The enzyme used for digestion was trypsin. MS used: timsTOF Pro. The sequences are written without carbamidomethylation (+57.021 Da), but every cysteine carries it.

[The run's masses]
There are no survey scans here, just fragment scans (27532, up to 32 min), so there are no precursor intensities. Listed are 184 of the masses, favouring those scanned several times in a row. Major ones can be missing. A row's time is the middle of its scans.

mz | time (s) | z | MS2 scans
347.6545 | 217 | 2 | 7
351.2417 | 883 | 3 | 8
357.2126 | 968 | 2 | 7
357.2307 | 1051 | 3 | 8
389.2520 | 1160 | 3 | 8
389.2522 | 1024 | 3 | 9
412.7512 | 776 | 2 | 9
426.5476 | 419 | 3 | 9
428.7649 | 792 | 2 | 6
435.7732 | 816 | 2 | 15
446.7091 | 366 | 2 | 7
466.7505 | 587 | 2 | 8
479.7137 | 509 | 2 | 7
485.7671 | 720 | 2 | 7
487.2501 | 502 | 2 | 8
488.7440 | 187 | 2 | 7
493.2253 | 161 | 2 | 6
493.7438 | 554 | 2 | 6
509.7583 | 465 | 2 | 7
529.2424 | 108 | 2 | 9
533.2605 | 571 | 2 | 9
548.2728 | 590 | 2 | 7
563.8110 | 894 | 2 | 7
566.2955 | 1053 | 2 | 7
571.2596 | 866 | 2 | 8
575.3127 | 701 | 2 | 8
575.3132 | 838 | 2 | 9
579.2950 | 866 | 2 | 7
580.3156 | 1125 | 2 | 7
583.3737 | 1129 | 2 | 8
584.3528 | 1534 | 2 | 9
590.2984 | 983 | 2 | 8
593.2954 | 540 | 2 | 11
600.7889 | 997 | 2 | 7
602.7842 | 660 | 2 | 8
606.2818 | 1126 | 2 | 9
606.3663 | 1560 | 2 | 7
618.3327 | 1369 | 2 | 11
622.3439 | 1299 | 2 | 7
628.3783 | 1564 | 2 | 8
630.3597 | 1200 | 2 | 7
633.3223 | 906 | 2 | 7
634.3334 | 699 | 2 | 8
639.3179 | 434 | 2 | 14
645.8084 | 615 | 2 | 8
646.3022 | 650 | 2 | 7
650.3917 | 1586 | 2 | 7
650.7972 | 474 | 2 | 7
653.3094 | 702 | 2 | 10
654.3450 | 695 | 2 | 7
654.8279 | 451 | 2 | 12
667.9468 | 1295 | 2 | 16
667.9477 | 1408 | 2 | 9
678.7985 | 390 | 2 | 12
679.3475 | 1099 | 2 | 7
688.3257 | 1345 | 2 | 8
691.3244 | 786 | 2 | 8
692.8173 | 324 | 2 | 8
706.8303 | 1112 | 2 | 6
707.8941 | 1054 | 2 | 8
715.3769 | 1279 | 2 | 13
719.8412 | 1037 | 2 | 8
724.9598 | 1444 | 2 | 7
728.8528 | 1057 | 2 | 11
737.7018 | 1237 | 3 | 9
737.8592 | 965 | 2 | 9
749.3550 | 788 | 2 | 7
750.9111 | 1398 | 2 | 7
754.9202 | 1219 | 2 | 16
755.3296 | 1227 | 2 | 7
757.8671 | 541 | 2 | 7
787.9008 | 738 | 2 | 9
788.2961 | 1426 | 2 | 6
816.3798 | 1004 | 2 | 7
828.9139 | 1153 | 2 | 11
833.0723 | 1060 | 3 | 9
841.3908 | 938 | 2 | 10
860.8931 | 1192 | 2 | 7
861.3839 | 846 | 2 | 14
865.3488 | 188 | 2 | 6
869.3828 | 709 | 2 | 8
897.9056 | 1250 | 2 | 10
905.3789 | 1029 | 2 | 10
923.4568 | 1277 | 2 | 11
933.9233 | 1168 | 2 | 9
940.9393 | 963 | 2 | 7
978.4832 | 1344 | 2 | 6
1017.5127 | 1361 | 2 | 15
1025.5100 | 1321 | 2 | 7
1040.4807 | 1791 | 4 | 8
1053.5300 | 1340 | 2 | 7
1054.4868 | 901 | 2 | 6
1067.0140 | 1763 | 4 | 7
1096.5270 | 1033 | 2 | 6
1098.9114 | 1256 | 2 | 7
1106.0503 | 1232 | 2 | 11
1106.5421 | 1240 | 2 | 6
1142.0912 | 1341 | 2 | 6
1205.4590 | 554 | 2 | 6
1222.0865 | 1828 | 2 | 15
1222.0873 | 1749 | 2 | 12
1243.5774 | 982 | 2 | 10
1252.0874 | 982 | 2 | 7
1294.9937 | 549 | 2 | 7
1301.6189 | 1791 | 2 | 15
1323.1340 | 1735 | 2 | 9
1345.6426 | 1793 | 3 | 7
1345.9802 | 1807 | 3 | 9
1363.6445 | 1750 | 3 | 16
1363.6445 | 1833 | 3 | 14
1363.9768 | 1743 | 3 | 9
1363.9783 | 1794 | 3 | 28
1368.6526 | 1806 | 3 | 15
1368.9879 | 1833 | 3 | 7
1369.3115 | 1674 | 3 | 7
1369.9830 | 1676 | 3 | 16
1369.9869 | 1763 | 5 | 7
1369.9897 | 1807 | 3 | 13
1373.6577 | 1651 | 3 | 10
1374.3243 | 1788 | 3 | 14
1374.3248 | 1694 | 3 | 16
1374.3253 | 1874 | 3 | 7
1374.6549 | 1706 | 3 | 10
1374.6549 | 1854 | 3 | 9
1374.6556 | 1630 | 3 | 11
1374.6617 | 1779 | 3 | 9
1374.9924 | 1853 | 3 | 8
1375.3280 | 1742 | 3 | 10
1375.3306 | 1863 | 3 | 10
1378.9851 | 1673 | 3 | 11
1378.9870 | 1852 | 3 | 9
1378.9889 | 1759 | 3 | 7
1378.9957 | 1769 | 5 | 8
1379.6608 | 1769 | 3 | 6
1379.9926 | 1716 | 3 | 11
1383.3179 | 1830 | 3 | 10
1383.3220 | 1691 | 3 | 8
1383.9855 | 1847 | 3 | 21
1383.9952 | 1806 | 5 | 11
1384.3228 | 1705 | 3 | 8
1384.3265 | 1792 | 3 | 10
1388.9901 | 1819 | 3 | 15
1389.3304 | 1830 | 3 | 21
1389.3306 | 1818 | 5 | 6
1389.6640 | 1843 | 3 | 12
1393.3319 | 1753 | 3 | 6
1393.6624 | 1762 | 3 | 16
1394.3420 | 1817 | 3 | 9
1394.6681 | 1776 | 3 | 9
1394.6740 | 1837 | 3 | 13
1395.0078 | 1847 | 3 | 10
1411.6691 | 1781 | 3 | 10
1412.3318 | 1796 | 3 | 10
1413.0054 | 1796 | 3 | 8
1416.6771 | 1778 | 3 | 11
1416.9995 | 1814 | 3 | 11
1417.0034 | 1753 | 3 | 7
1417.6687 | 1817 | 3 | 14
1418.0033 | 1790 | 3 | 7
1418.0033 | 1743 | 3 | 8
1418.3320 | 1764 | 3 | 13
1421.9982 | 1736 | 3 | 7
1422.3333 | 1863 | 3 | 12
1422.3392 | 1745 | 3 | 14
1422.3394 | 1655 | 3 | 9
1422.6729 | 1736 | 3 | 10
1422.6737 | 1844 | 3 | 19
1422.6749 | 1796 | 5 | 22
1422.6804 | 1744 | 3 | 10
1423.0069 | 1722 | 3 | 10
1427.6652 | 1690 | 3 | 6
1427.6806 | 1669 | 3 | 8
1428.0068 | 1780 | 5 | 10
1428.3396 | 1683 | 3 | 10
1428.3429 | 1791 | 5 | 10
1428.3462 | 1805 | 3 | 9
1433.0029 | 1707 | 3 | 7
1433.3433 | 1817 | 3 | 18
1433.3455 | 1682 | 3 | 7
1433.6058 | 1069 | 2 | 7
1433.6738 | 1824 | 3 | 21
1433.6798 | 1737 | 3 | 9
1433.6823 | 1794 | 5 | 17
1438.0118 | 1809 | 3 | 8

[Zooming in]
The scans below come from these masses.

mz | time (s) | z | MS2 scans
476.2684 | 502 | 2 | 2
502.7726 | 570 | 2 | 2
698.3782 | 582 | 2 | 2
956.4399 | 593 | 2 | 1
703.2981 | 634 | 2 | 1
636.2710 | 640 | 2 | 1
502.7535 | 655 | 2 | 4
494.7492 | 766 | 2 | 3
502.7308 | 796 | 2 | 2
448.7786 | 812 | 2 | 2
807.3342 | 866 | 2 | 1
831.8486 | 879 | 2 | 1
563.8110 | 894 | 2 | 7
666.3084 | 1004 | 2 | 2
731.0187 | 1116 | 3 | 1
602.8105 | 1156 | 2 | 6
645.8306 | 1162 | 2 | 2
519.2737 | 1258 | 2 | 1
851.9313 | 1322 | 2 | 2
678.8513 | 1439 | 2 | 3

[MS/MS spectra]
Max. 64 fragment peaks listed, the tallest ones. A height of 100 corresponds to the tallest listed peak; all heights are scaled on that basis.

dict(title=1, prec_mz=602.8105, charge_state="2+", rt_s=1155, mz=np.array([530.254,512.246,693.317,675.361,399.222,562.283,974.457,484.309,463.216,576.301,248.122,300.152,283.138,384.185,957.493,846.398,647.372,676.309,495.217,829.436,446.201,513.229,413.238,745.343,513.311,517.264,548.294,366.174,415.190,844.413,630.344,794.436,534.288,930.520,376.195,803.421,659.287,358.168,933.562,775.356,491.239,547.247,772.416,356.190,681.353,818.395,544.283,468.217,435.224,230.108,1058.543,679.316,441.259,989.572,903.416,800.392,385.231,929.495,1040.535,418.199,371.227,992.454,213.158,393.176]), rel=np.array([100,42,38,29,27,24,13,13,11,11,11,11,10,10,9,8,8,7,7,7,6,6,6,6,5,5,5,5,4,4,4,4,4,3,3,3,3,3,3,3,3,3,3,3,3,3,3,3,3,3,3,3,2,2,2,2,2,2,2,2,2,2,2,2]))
Suggested sequence: VIADIYPGQTQ, 99%
Identified fragments:
b2 213.158
y2-H2O 230.108
y2 248.122
internal-PGQ 283.138
internal-IAD 300.152
y3-H2O 358.168
a4 371.227
internal-PGQT 384.185
b4 399.222
internal-IADI 413.238
y4-H2O 415.190
internal-YPGQ 446.201
internal-ADIY 463.216
y5-H2O 512.246
y5-NH3 513.229
y5 530.254
a6 647.372
b6 675.361
y6 693.317
b7 772.416
b8 829.436
y8-H2O 903.416
a9 929.495
b9 957.493
y9-H2O 974.457
y9 992.454
b10-H2O 1040.535
b10 1058.543

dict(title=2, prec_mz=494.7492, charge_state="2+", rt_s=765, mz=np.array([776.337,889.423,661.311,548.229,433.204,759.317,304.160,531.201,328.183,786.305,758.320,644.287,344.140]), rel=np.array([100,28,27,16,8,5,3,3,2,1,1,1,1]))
Suggested sequence: VLDIDEER, 99%
Identified fragments:
y2 304.160
b3 328.183
y3 433.204
y4-NH3 531.201
y4 548.229
y5-NH3 644.287
y5 661.311
y6-H2O 758.320
y6-NH3 759.317
y6 776.337
y7 889.423

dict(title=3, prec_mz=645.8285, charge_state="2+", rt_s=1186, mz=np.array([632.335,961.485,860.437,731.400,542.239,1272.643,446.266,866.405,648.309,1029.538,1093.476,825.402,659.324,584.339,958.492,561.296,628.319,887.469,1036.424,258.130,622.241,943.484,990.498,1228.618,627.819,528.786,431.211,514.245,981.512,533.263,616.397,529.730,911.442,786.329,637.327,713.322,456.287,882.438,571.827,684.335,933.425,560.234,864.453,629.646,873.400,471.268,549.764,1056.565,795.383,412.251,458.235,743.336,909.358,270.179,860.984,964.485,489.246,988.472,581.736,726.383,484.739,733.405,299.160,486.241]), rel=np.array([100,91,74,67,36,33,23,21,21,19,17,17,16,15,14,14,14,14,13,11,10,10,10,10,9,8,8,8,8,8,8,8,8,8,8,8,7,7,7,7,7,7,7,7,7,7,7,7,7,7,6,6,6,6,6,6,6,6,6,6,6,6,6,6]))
Suggested sequence: DTLTEVADGTLR, 99%
Identified fragments:
b4 431.211
y4 446.266
y10-H2O 2+ 528.786
b5-H2O 542.239
y5 561.296
y6 632.335
p-NH3 2+ 637.327
b6 659.324
y7 731.400
y8 860.437
y9-H2O 943.484
y9 961.485
y10-H2O 1056.565

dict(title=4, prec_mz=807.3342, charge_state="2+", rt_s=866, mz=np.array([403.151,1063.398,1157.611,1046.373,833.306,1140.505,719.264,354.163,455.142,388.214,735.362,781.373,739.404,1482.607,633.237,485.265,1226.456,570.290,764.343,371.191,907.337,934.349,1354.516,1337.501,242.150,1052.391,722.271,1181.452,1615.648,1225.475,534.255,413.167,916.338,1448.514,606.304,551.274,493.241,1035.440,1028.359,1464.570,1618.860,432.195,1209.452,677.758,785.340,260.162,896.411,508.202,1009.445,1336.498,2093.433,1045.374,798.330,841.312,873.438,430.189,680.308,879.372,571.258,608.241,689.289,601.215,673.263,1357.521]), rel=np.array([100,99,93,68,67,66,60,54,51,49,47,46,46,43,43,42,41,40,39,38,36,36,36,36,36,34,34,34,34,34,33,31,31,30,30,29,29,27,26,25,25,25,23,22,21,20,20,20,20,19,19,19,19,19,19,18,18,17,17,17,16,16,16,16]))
Suggested sequence: AETECQNTEYQQL, 99%
Identified fragments:
y2-H2O 242.150
y2 260.162
y3-NH3 371.191
y3 388.214
b4-H2O 413.167
internal-NTEY 508.202
y4-NH3 534.255
y4 551.274
b6 719.264
y6-NH3 764.343
y6 781.373
p-H2O 2+ 798.330
b7 833.306
b8-H2O 916.338
b8 934.349
b9-H2O 1045.374
b9-NH3 1046.373
b9 1063.398
b10-NH3 1209.452
b10 1226.456
b11-H2O 1336.498
b11-NH3 1337.501
b11 1354.516
b12-H2O 1464.570
b12 1482.607

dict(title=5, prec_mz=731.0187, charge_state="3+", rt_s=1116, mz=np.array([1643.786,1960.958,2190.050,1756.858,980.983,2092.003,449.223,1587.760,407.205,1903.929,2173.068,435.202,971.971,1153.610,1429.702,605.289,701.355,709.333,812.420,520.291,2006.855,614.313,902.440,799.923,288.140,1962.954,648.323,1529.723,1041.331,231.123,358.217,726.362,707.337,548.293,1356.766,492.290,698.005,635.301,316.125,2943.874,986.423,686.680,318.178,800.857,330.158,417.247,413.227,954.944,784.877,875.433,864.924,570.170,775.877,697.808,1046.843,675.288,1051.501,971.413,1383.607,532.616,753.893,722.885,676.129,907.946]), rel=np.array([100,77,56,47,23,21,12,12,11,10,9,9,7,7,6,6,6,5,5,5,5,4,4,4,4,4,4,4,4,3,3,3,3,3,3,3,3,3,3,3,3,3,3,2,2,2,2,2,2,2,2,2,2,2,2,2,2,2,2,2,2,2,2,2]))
Suggested sequence: VMGFIGGTSDRPAPISDKEVD, 85%
Identified fragments:
b3 288.140
internal-GFI 318.178
b4 435.202
internal-MGFI 449.223
a5 520.291
b5 548.293
y5 605.289
y6-NH3 675.288
y20 3+ 698.005
y15-H2O 2+ 784.877
y8 902.440
y19-H2O 2+ 971.971
y19 2+ 980.983
y14 1529.723
y16 1643.786
y17 1756.858
y18 1903.929
y19 1960.958
y20 2092.003

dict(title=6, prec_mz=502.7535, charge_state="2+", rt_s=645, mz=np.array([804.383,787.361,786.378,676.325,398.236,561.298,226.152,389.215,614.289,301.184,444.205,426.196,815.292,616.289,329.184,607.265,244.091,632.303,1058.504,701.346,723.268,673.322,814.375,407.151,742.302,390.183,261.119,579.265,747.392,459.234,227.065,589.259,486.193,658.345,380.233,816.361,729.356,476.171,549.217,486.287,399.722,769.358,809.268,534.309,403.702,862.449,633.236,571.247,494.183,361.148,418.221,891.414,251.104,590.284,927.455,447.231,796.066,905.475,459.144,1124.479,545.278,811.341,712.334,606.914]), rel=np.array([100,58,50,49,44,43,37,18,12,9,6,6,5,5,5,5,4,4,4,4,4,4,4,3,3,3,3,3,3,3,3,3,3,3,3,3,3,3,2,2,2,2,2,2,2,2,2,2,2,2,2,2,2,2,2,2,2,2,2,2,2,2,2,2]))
Suggested sequence: SIQDYPKPG, 99%
Identified fragments:
internal-PK 226.152
internal-QD 244.091
internal-YP 261.119
y3 301.184
internal-YPK 389.215
y4 398.236
internal-QDY 407.151
b4-H2O 426.196
b4 444.205
y8 2+ 459.234
y5 561.298
b5-H2O 589.259
b5 607.265
y6 676.325
y7-H2O 786.378
y7-NH3 787.361
y7 804.383

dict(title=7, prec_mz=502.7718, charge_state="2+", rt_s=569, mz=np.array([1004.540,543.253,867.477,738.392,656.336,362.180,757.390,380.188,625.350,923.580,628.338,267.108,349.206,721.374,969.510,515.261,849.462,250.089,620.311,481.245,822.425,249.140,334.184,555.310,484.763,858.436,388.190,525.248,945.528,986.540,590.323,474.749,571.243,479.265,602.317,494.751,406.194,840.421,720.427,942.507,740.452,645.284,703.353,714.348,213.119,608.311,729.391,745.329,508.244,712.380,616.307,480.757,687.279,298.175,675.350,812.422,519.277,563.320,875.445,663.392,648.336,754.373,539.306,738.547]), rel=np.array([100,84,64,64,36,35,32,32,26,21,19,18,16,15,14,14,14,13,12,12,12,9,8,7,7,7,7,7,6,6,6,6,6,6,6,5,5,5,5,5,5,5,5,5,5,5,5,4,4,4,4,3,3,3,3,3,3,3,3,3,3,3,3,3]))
Suggested sequence: HELYITTK, 99%
Identified fragments:
b2 267.108
y3 349.206
b3-H2O 362.180
b3 380.188
internal-ELY 406.194
a4 515.261
internal-ELYI 519.277
b4-H2O 525.248
b4 543.253
y5 625.350
a5 628.338
b5 656.336
y6-H2O 720.427
a6 729.391
b6 757.390
b7-H2O 840.421
y7-H2O 849.462
b7 858.436
y7 867.477
p 1004.540

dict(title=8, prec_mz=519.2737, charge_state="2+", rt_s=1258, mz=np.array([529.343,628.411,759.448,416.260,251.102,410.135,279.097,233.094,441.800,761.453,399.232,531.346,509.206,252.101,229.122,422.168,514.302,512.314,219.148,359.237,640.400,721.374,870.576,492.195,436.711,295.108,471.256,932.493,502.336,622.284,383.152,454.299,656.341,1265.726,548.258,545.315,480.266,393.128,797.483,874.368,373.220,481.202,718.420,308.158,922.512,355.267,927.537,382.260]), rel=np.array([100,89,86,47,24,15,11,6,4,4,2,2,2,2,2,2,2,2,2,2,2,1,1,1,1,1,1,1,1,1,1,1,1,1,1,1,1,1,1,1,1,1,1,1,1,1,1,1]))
Suggested sequence: DYMVIGLAR, 99%
Identified fragments:
a2 251.102
b2 279.097
internal-YM 295.108
y3 359.237
y4-NH3 399.232
b3 410.135
y4 416.260
b4 509.206
y5-NH3 512.314
y5 529.343
b5 622.284
y6 628.411
y7 759.448
y8 922.512

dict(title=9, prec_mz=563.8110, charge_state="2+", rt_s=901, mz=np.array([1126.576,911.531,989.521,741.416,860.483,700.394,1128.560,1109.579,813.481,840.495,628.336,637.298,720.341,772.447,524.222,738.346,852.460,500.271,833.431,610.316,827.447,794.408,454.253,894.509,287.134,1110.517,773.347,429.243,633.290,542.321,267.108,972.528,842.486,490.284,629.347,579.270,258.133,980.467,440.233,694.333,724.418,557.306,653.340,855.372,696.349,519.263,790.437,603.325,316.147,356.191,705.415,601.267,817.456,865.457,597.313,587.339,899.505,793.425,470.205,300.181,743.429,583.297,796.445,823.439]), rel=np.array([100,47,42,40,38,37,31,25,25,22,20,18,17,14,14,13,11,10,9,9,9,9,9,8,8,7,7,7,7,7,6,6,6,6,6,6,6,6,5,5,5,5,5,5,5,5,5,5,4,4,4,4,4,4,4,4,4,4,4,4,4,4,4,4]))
Suggested sequence: SQAVLELRPN, 35%
Identified fragments:
b3 287.134
b6-H2O 610.316
b6 628.336
b7 741.416
y7 840.495
y8-NH3 894.509
y8 911.531

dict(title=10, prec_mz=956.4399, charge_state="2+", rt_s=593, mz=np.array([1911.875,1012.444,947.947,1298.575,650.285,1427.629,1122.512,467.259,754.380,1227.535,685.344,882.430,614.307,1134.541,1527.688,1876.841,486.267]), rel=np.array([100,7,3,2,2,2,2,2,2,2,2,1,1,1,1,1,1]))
Suggested sequence: ALNSVEASQPHQDQMEK, 90%
Identified fragments:
b5-H2O 467.259
b6 614.307
y5 650.285
b7 685.344
b8-H2O 754.380
b9-H2O 882.430
p-NH3 2+ 947.947
y8 1012.444
y9-H2O 1122.512
b11 1134.541
y10 1227.535
y11 1298.575
y12 1427.629
p 1911.875

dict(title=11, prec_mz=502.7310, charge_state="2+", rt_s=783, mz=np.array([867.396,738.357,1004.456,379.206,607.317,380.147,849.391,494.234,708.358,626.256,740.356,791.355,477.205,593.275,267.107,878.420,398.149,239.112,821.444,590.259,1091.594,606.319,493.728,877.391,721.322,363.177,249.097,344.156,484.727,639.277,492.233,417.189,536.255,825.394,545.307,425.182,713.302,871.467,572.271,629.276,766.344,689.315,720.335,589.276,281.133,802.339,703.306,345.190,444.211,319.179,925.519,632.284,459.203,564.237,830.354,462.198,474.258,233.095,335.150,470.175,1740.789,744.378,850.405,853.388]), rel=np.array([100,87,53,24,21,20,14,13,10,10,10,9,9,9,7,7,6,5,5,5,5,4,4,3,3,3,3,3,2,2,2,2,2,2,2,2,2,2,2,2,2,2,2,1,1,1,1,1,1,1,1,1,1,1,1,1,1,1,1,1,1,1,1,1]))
Suggested sequence: HEMLDGFR, 99%
Identified fragments:
a2 239.112
b2-H2O 249.097
b2 267.107
y3 379.206
b3 398.149
y4-NH3 477.205
p-H2O 2+ 493.728
y4 494.234
y5 607.317
b5 626.256
y6-NH3 721.322
y6 738.357
b7 830.354
y7-H2O 849.391
y7 867.396
p 1004.456

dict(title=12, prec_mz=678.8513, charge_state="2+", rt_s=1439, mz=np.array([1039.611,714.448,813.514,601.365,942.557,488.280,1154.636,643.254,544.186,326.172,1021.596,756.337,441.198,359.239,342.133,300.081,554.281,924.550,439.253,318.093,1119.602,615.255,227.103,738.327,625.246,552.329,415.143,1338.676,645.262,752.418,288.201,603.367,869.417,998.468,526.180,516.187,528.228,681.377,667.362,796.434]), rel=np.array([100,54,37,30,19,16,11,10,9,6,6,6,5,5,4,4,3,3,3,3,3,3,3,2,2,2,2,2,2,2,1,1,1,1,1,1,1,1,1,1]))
Suggested sequence: DSDPEVLLEAIR, 99%
Identified fragments:
internal-PE 227.103
y2 288.201
b3-H2O 300.081
b3 318.093
internal-PEV 326.172
y3 359.239
b4 415.143
internal-PEVL 439.253
internal-DPEV 441.198
y4 488.280
b5-H2O 526.180
b5 544.186
y5 601.365
a6 615.255
b6-H2O 625.246
b6 643.254
internal-PEVLLE 681.377
y6 714.448
b7-H2O 738.327
b7 756.337
y7 813.514
b8 869.417
y8-H2O 924.550
y8 942.557
b9 998.468
y9-H2O 1021.596
y9 1039.611
y10 1154.636

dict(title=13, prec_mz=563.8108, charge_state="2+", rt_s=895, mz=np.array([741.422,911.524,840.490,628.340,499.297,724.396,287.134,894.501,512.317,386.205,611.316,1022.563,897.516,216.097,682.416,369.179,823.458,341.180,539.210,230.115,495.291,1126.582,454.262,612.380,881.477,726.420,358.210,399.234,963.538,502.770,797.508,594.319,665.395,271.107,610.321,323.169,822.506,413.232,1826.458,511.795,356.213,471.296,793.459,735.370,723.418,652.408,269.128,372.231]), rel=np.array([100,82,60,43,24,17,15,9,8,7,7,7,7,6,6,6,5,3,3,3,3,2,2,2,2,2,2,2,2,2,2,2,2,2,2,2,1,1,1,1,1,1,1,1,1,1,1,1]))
Suggested sequence: SQAVLELRPN, 99%
Identified fragments:
b2 216.097
y2 230.115
b3-H2O 269.128
b3 287.134
a4 358.210
b4-NH3 369.179
b4 386.205
internal-ELR 399.234
a5 471.296
b5 499.297
y9-NH3 2+ 511.795
internal-LELR 512.317
b6-H2O 610.321
y5-NH3 611.316
b6 628.340
b7-H2O 723.418
b7-NH3 724.396
b7 741.422
y7-NH3 823.458
y7 840.490
y8-NH3 894.501
b8 897.516
y8 911.524
y9-NH3 1022.563

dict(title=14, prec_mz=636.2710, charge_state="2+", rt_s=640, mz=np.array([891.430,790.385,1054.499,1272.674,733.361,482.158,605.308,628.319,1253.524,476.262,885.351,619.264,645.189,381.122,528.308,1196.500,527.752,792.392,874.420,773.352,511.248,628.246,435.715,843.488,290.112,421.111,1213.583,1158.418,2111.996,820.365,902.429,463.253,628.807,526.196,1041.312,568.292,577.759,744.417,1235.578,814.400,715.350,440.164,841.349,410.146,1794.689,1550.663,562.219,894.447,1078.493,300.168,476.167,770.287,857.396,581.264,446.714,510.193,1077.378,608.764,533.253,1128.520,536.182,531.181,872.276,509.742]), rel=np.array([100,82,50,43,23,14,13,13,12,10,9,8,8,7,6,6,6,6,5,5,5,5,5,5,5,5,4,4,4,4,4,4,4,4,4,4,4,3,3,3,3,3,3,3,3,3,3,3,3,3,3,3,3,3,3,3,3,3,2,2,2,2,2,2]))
Suggested sequence: GCYTGQEMVAR, 90%
Identified fragments:
b3 381.122
y4 476.262
y9 2+ 527.752
y5 605.308
y6-H2O 715.350
y6 733.361
y7-NH3 773.352
y7 790.385
y8-NH3 874.420
y8 891.430
y9 1054.499
y10-H2O 1196.500

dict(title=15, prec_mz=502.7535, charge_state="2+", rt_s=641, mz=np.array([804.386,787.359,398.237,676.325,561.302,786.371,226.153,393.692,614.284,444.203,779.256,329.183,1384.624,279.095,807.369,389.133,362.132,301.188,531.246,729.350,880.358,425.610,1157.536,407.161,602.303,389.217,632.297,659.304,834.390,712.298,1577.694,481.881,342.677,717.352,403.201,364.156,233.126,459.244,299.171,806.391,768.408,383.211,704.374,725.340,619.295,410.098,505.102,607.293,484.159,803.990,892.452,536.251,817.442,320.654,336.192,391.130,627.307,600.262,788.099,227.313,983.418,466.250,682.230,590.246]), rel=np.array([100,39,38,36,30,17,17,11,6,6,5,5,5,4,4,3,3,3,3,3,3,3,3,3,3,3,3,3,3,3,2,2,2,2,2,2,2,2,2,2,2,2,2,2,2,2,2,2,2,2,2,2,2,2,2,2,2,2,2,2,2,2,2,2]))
The same precursor as scan 6 and at about the same time. Recurring here: that scan's b4, y3, y4, y5, y6, y7 and y8 2+.
Suggested sequence: SIQDYPKPG, 99%
Identified fragments:
internal-PK 226.153
internal-DY 279.095
y3 301.188
b3 329.183
internal-YPK 389.217
y7-H2O 2+ 393.692
y4 398.237
b4 444.203
y8 2+ 459.244
y5 561.302
b5-NH3 590.246
y6-NH3 659.304
y6 676.325
y7-H2O 786.371
y7-NH3 787.359
y7 804.386

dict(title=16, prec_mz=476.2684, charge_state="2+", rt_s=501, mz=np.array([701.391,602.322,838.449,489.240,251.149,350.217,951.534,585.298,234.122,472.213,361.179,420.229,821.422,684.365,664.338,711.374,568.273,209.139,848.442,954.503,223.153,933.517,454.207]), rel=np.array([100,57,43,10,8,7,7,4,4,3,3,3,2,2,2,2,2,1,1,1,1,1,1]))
Suggested sequence: IHVLQGER, 99%
Identified fragments:
a2 223.153
b2 251.149
b3 350.217
y3 361.179
y4-NH3 472.213
y4 489.240
y5-NH3 585.298
y5 602.322
y6-NH3 684.365
y6 701.391
y7-NH3 821.422
y7 838.449
p 951.534

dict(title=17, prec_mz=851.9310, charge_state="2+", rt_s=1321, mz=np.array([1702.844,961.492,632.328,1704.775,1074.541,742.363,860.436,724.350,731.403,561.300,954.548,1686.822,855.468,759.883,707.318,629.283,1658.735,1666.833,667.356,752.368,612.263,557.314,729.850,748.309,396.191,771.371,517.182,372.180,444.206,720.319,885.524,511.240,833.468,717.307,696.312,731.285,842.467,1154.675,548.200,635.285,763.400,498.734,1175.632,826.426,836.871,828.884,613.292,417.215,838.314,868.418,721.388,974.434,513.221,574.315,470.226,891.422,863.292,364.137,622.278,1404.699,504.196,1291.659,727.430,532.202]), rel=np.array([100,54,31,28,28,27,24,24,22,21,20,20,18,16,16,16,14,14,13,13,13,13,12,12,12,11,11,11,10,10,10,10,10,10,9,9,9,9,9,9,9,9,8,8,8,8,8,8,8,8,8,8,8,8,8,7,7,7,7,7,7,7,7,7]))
Relative to scan 3, the neutral mass is about 412.21 Da heavier. Recurring here: scan 3's y5, y6, y7, y8 and y9.
Suggested sequence: GQLNDTLTEVADGTLR, 99%
Identified fragments:
b4-NH3 396.191
internal-LNDT 444.206
y5 561.300
b6-NH3 612.263
b6 629.283
y6 632.328
b7-H2O 724.350
y7 731.403
b7 742.363
y8 860.436
y9 961.492
y11 1175.632
y13 1404.699

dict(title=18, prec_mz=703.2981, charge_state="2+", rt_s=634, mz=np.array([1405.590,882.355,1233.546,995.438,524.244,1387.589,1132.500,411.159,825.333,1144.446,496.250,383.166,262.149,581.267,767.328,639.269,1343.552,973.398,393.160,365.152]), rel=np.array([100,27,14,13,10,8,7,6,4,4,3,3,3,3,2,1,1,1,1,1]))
Suggested sequence: GDTHLGGEDFDSR, 99%
Identified fragments:
y2 262.149
a4 383.166
b4 411.159
a5 496.250
b5 524.244
b6 581.267
y5 639.269
b8 767.328
y7 825.333
b9 882.355
y9 995.438
y10 1132.500
b11 1144.446
y11 1233.546
p 1405.590

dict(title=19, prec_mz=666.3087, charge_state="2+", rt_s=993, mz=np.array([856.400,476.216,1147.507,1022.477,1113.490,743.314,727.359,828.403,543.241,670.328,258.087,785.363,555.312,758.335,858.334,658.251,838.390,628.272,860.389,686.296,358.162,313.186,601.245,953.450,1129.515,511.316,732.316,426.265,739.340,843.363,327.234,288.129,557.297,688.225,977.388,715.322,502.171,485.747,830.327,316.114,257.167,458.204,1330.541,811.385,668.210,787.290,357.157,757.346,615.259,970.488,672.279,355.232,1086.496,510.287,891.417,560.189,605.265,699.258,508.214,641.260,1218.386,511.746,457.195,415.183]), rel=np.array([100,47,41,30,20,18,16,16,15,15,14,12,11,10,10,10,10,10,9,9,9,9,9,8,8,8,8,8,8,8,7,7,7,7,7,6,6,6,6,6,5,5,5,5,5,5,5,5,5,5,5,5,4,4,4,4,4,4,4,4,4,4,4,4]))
Suggested sequence: IAAVAEDGEPCVT, 99%
Identified fragments:
internal-AAVA 313.186
internal-AED 316.114
b4 355.232
internal-PCV 357.157
internal-VAED 415.183
b5 426.265
y4-H2O 458.204
y4 476.216
b6 555.312
y5 605.265
b7 670.328
b8 727.359
a9 828.403
b9-H2O 838.390
b9 856.400
b10 953.450
y9 977.388
b11 1113.490
y11 1147.507

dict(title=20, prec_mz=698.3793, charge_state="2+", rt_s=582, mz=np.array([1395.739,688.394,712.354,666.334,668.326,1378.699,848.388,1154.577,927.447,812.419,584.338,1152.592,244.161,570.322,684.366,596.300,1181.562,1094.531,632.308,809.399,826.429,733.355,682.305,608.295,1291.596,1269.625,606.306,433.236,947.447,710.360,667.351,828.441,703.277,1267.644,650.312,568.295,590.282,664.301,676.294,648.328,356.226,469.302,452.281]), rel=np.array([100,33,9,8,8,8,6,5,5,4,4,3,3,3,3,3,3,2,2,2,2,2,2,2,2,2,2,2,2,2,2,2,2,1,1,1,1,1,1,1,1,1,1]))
Suggested sequence: KLNIDQNPGTAPK, 99%
Identified fragments:
y2 244.161
b3 356.226
b4-NH3 452.281
b4 469.302
b11-NH3 2+ 568.295
y6 570.322
b5 584.338
y7-NH3 667.351
y7 684.366
b7-NH3 809.399
y8 812.419
b7 826.429
y9 927.447
b11 1152.592
y11 1154.577
y12 1267.644

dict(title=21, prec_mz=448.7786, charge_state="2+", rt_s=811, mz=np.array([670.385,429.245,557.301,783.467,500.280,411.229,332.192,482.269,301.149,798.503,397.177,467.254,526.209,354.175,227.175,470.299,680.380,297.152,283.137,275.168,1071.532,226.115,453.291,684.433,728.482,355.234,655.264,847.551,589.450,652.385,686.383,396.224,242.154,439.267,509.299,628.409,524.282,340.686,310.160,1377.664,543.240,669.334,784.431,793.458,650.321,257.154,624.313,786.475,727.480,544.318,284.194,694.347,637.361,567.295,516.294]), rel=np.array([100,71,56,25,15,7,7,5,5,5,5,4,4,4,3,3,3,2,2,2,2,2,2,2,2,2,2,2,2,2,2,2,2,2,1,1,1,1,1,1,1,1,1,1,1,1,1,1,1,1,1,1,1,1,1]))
Suggested sequence: ILLGAPGAGK, 99%
Identified fragments:
b2 227.175
y3 275.168
internal-GAPG 283.137
internal-LLG 284.194
internal-APGA 297.152
y4 332.192
internal-LLGA 355.234
y5 429.245
y6 500.280
y7 557.301
y8 670.385
y9 783.467

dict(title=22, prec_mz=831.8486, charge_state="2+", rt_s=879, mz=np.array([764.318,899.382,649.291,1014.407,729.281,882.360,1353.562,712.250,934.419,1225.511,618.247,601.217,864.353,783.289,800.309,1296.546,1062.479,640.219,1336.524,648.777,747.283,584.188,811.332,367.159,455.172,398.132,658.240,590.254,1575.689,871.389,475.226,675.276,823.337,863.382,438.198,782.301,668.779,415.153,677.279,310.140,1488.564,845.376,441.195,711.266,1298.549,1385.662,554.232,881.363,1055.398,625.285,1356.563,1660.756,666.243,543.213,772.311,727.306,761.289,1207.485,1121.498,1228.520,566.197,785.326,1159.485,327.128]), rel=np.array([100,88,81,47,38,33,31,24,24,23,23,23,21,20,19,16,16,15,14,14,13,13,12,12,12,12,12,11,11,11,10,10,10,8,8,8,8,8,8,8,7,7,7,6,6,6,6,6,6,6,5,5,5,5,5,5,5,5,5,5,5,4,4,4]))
Suggested sequence: GGDNAGEGAAVDPNAGYGA, 99%
Identified fragments:
y3 310.140
internal-DPN 327.128
y4 367.159
b5-NH3 398.132
b5 415.153
y5 438.198
b7-NH3 584.188
b7 601.217
y7 649.291
b8 658.240
b9-H2O 711.266
b9-NH3 712.250
b9 729.281
y8-NH3 747.283
y8 764.318
b10-H2O 782.301
b10-NH3 783.289
b10 800.309
p-NH3 2+ 823.337
y9-H2O 845.376
y9 863.382
a11 871.389
b11-H2O 881.363
b11-NH3 882.360
b11 899.382
y10 934.419
b12 1014.407
y12 1062.479
b14-H2O 1207.485
b14 1225.511
b15 1296.546
b16-NH3 1336.524
b16 1353.562

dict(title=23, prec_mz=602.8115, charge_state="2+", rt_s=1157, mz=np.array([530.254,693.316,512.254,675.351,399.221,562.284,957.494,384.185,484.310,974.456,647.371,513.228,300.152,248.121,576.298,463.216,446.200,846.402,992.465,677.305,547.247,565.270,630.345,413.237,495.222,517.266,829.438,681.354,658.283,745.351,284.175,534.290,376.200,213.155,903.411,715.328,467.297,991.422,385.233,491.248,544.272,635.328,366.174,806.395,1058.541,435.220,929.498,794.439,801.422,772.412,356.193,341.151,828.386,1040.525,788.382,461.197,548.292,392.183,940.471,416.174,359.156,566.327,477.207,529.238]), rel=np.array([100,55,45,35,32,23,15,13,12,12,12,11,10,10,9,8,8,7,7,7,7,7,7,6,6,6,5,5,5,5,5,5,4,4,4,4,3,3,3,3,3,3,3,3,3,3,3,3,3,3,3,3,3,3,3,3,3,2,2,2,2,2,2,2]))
Same precursor as scan 1 and at about the same time. The peaks in common include that scan's b7, b8, b9, b10, y2, y5, y6 and y9.
Suggested sequence: VIADIYPGQTQ, 99%
Identified fragments:
b2 213.155
y2 248.121
internal-IAD 300.152
y3-NH3 359.156
internal-PGQT 384.185
b4 399.221
internal-IADI 413.237
y4-NH3 416.174
internal-YPGQ 446.200
internal-ADIY 463.216
y5-NH3 513.228
y5 530.254
y6 693.316
b7 772.412
y7-H2O 788.382
y7 806.395
b8 829.438
y8-H2O 903.411
a9 929.498
b9-NH3 940.471
b9 957.494
y9-H2O 974.456
y9 992.465
b10-H2O 1040.525
b10 1058.541

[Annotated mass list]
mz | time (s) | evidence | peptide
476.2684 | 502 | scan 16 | IHVLQGER
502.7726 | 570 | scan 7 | HELYITTK
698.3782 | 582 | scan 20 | KLNIDQNPGTAPK
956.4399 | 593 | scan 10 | ALNSVEASQPHQDQMEK
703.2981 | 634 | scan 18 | GDTHLGGEDFDSR
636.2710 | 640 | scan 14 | GCYTGQEMVAR
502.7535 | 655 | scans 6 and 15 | SIQDYPKPG
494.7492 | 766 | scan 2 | VLDIDEER
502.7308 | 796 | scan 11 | HEMLDGFR
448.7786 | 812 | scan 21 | ILLGAPGAGK
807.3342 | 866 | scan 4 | AETECQNTEYQQL
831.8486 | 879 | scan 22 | GGDNAGEGAAVDPNAGYGA
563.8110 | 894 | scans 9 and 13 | SQAVLELRPN
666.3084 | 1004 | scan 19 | IAAVAEDGEPCVT
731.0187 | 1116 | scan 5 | VMGFIGGTSDRPAPISDKEVD
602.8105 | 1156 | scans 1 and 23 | VIADIYPGQTQ
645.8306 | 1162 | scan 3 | DTLTEVADGTLR
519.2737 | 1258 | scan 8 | DYMVIGLAR
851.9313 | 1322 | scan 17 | GQLNDTLTEVADGTLR
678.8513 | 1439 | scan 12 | DSDPEVLLEAIR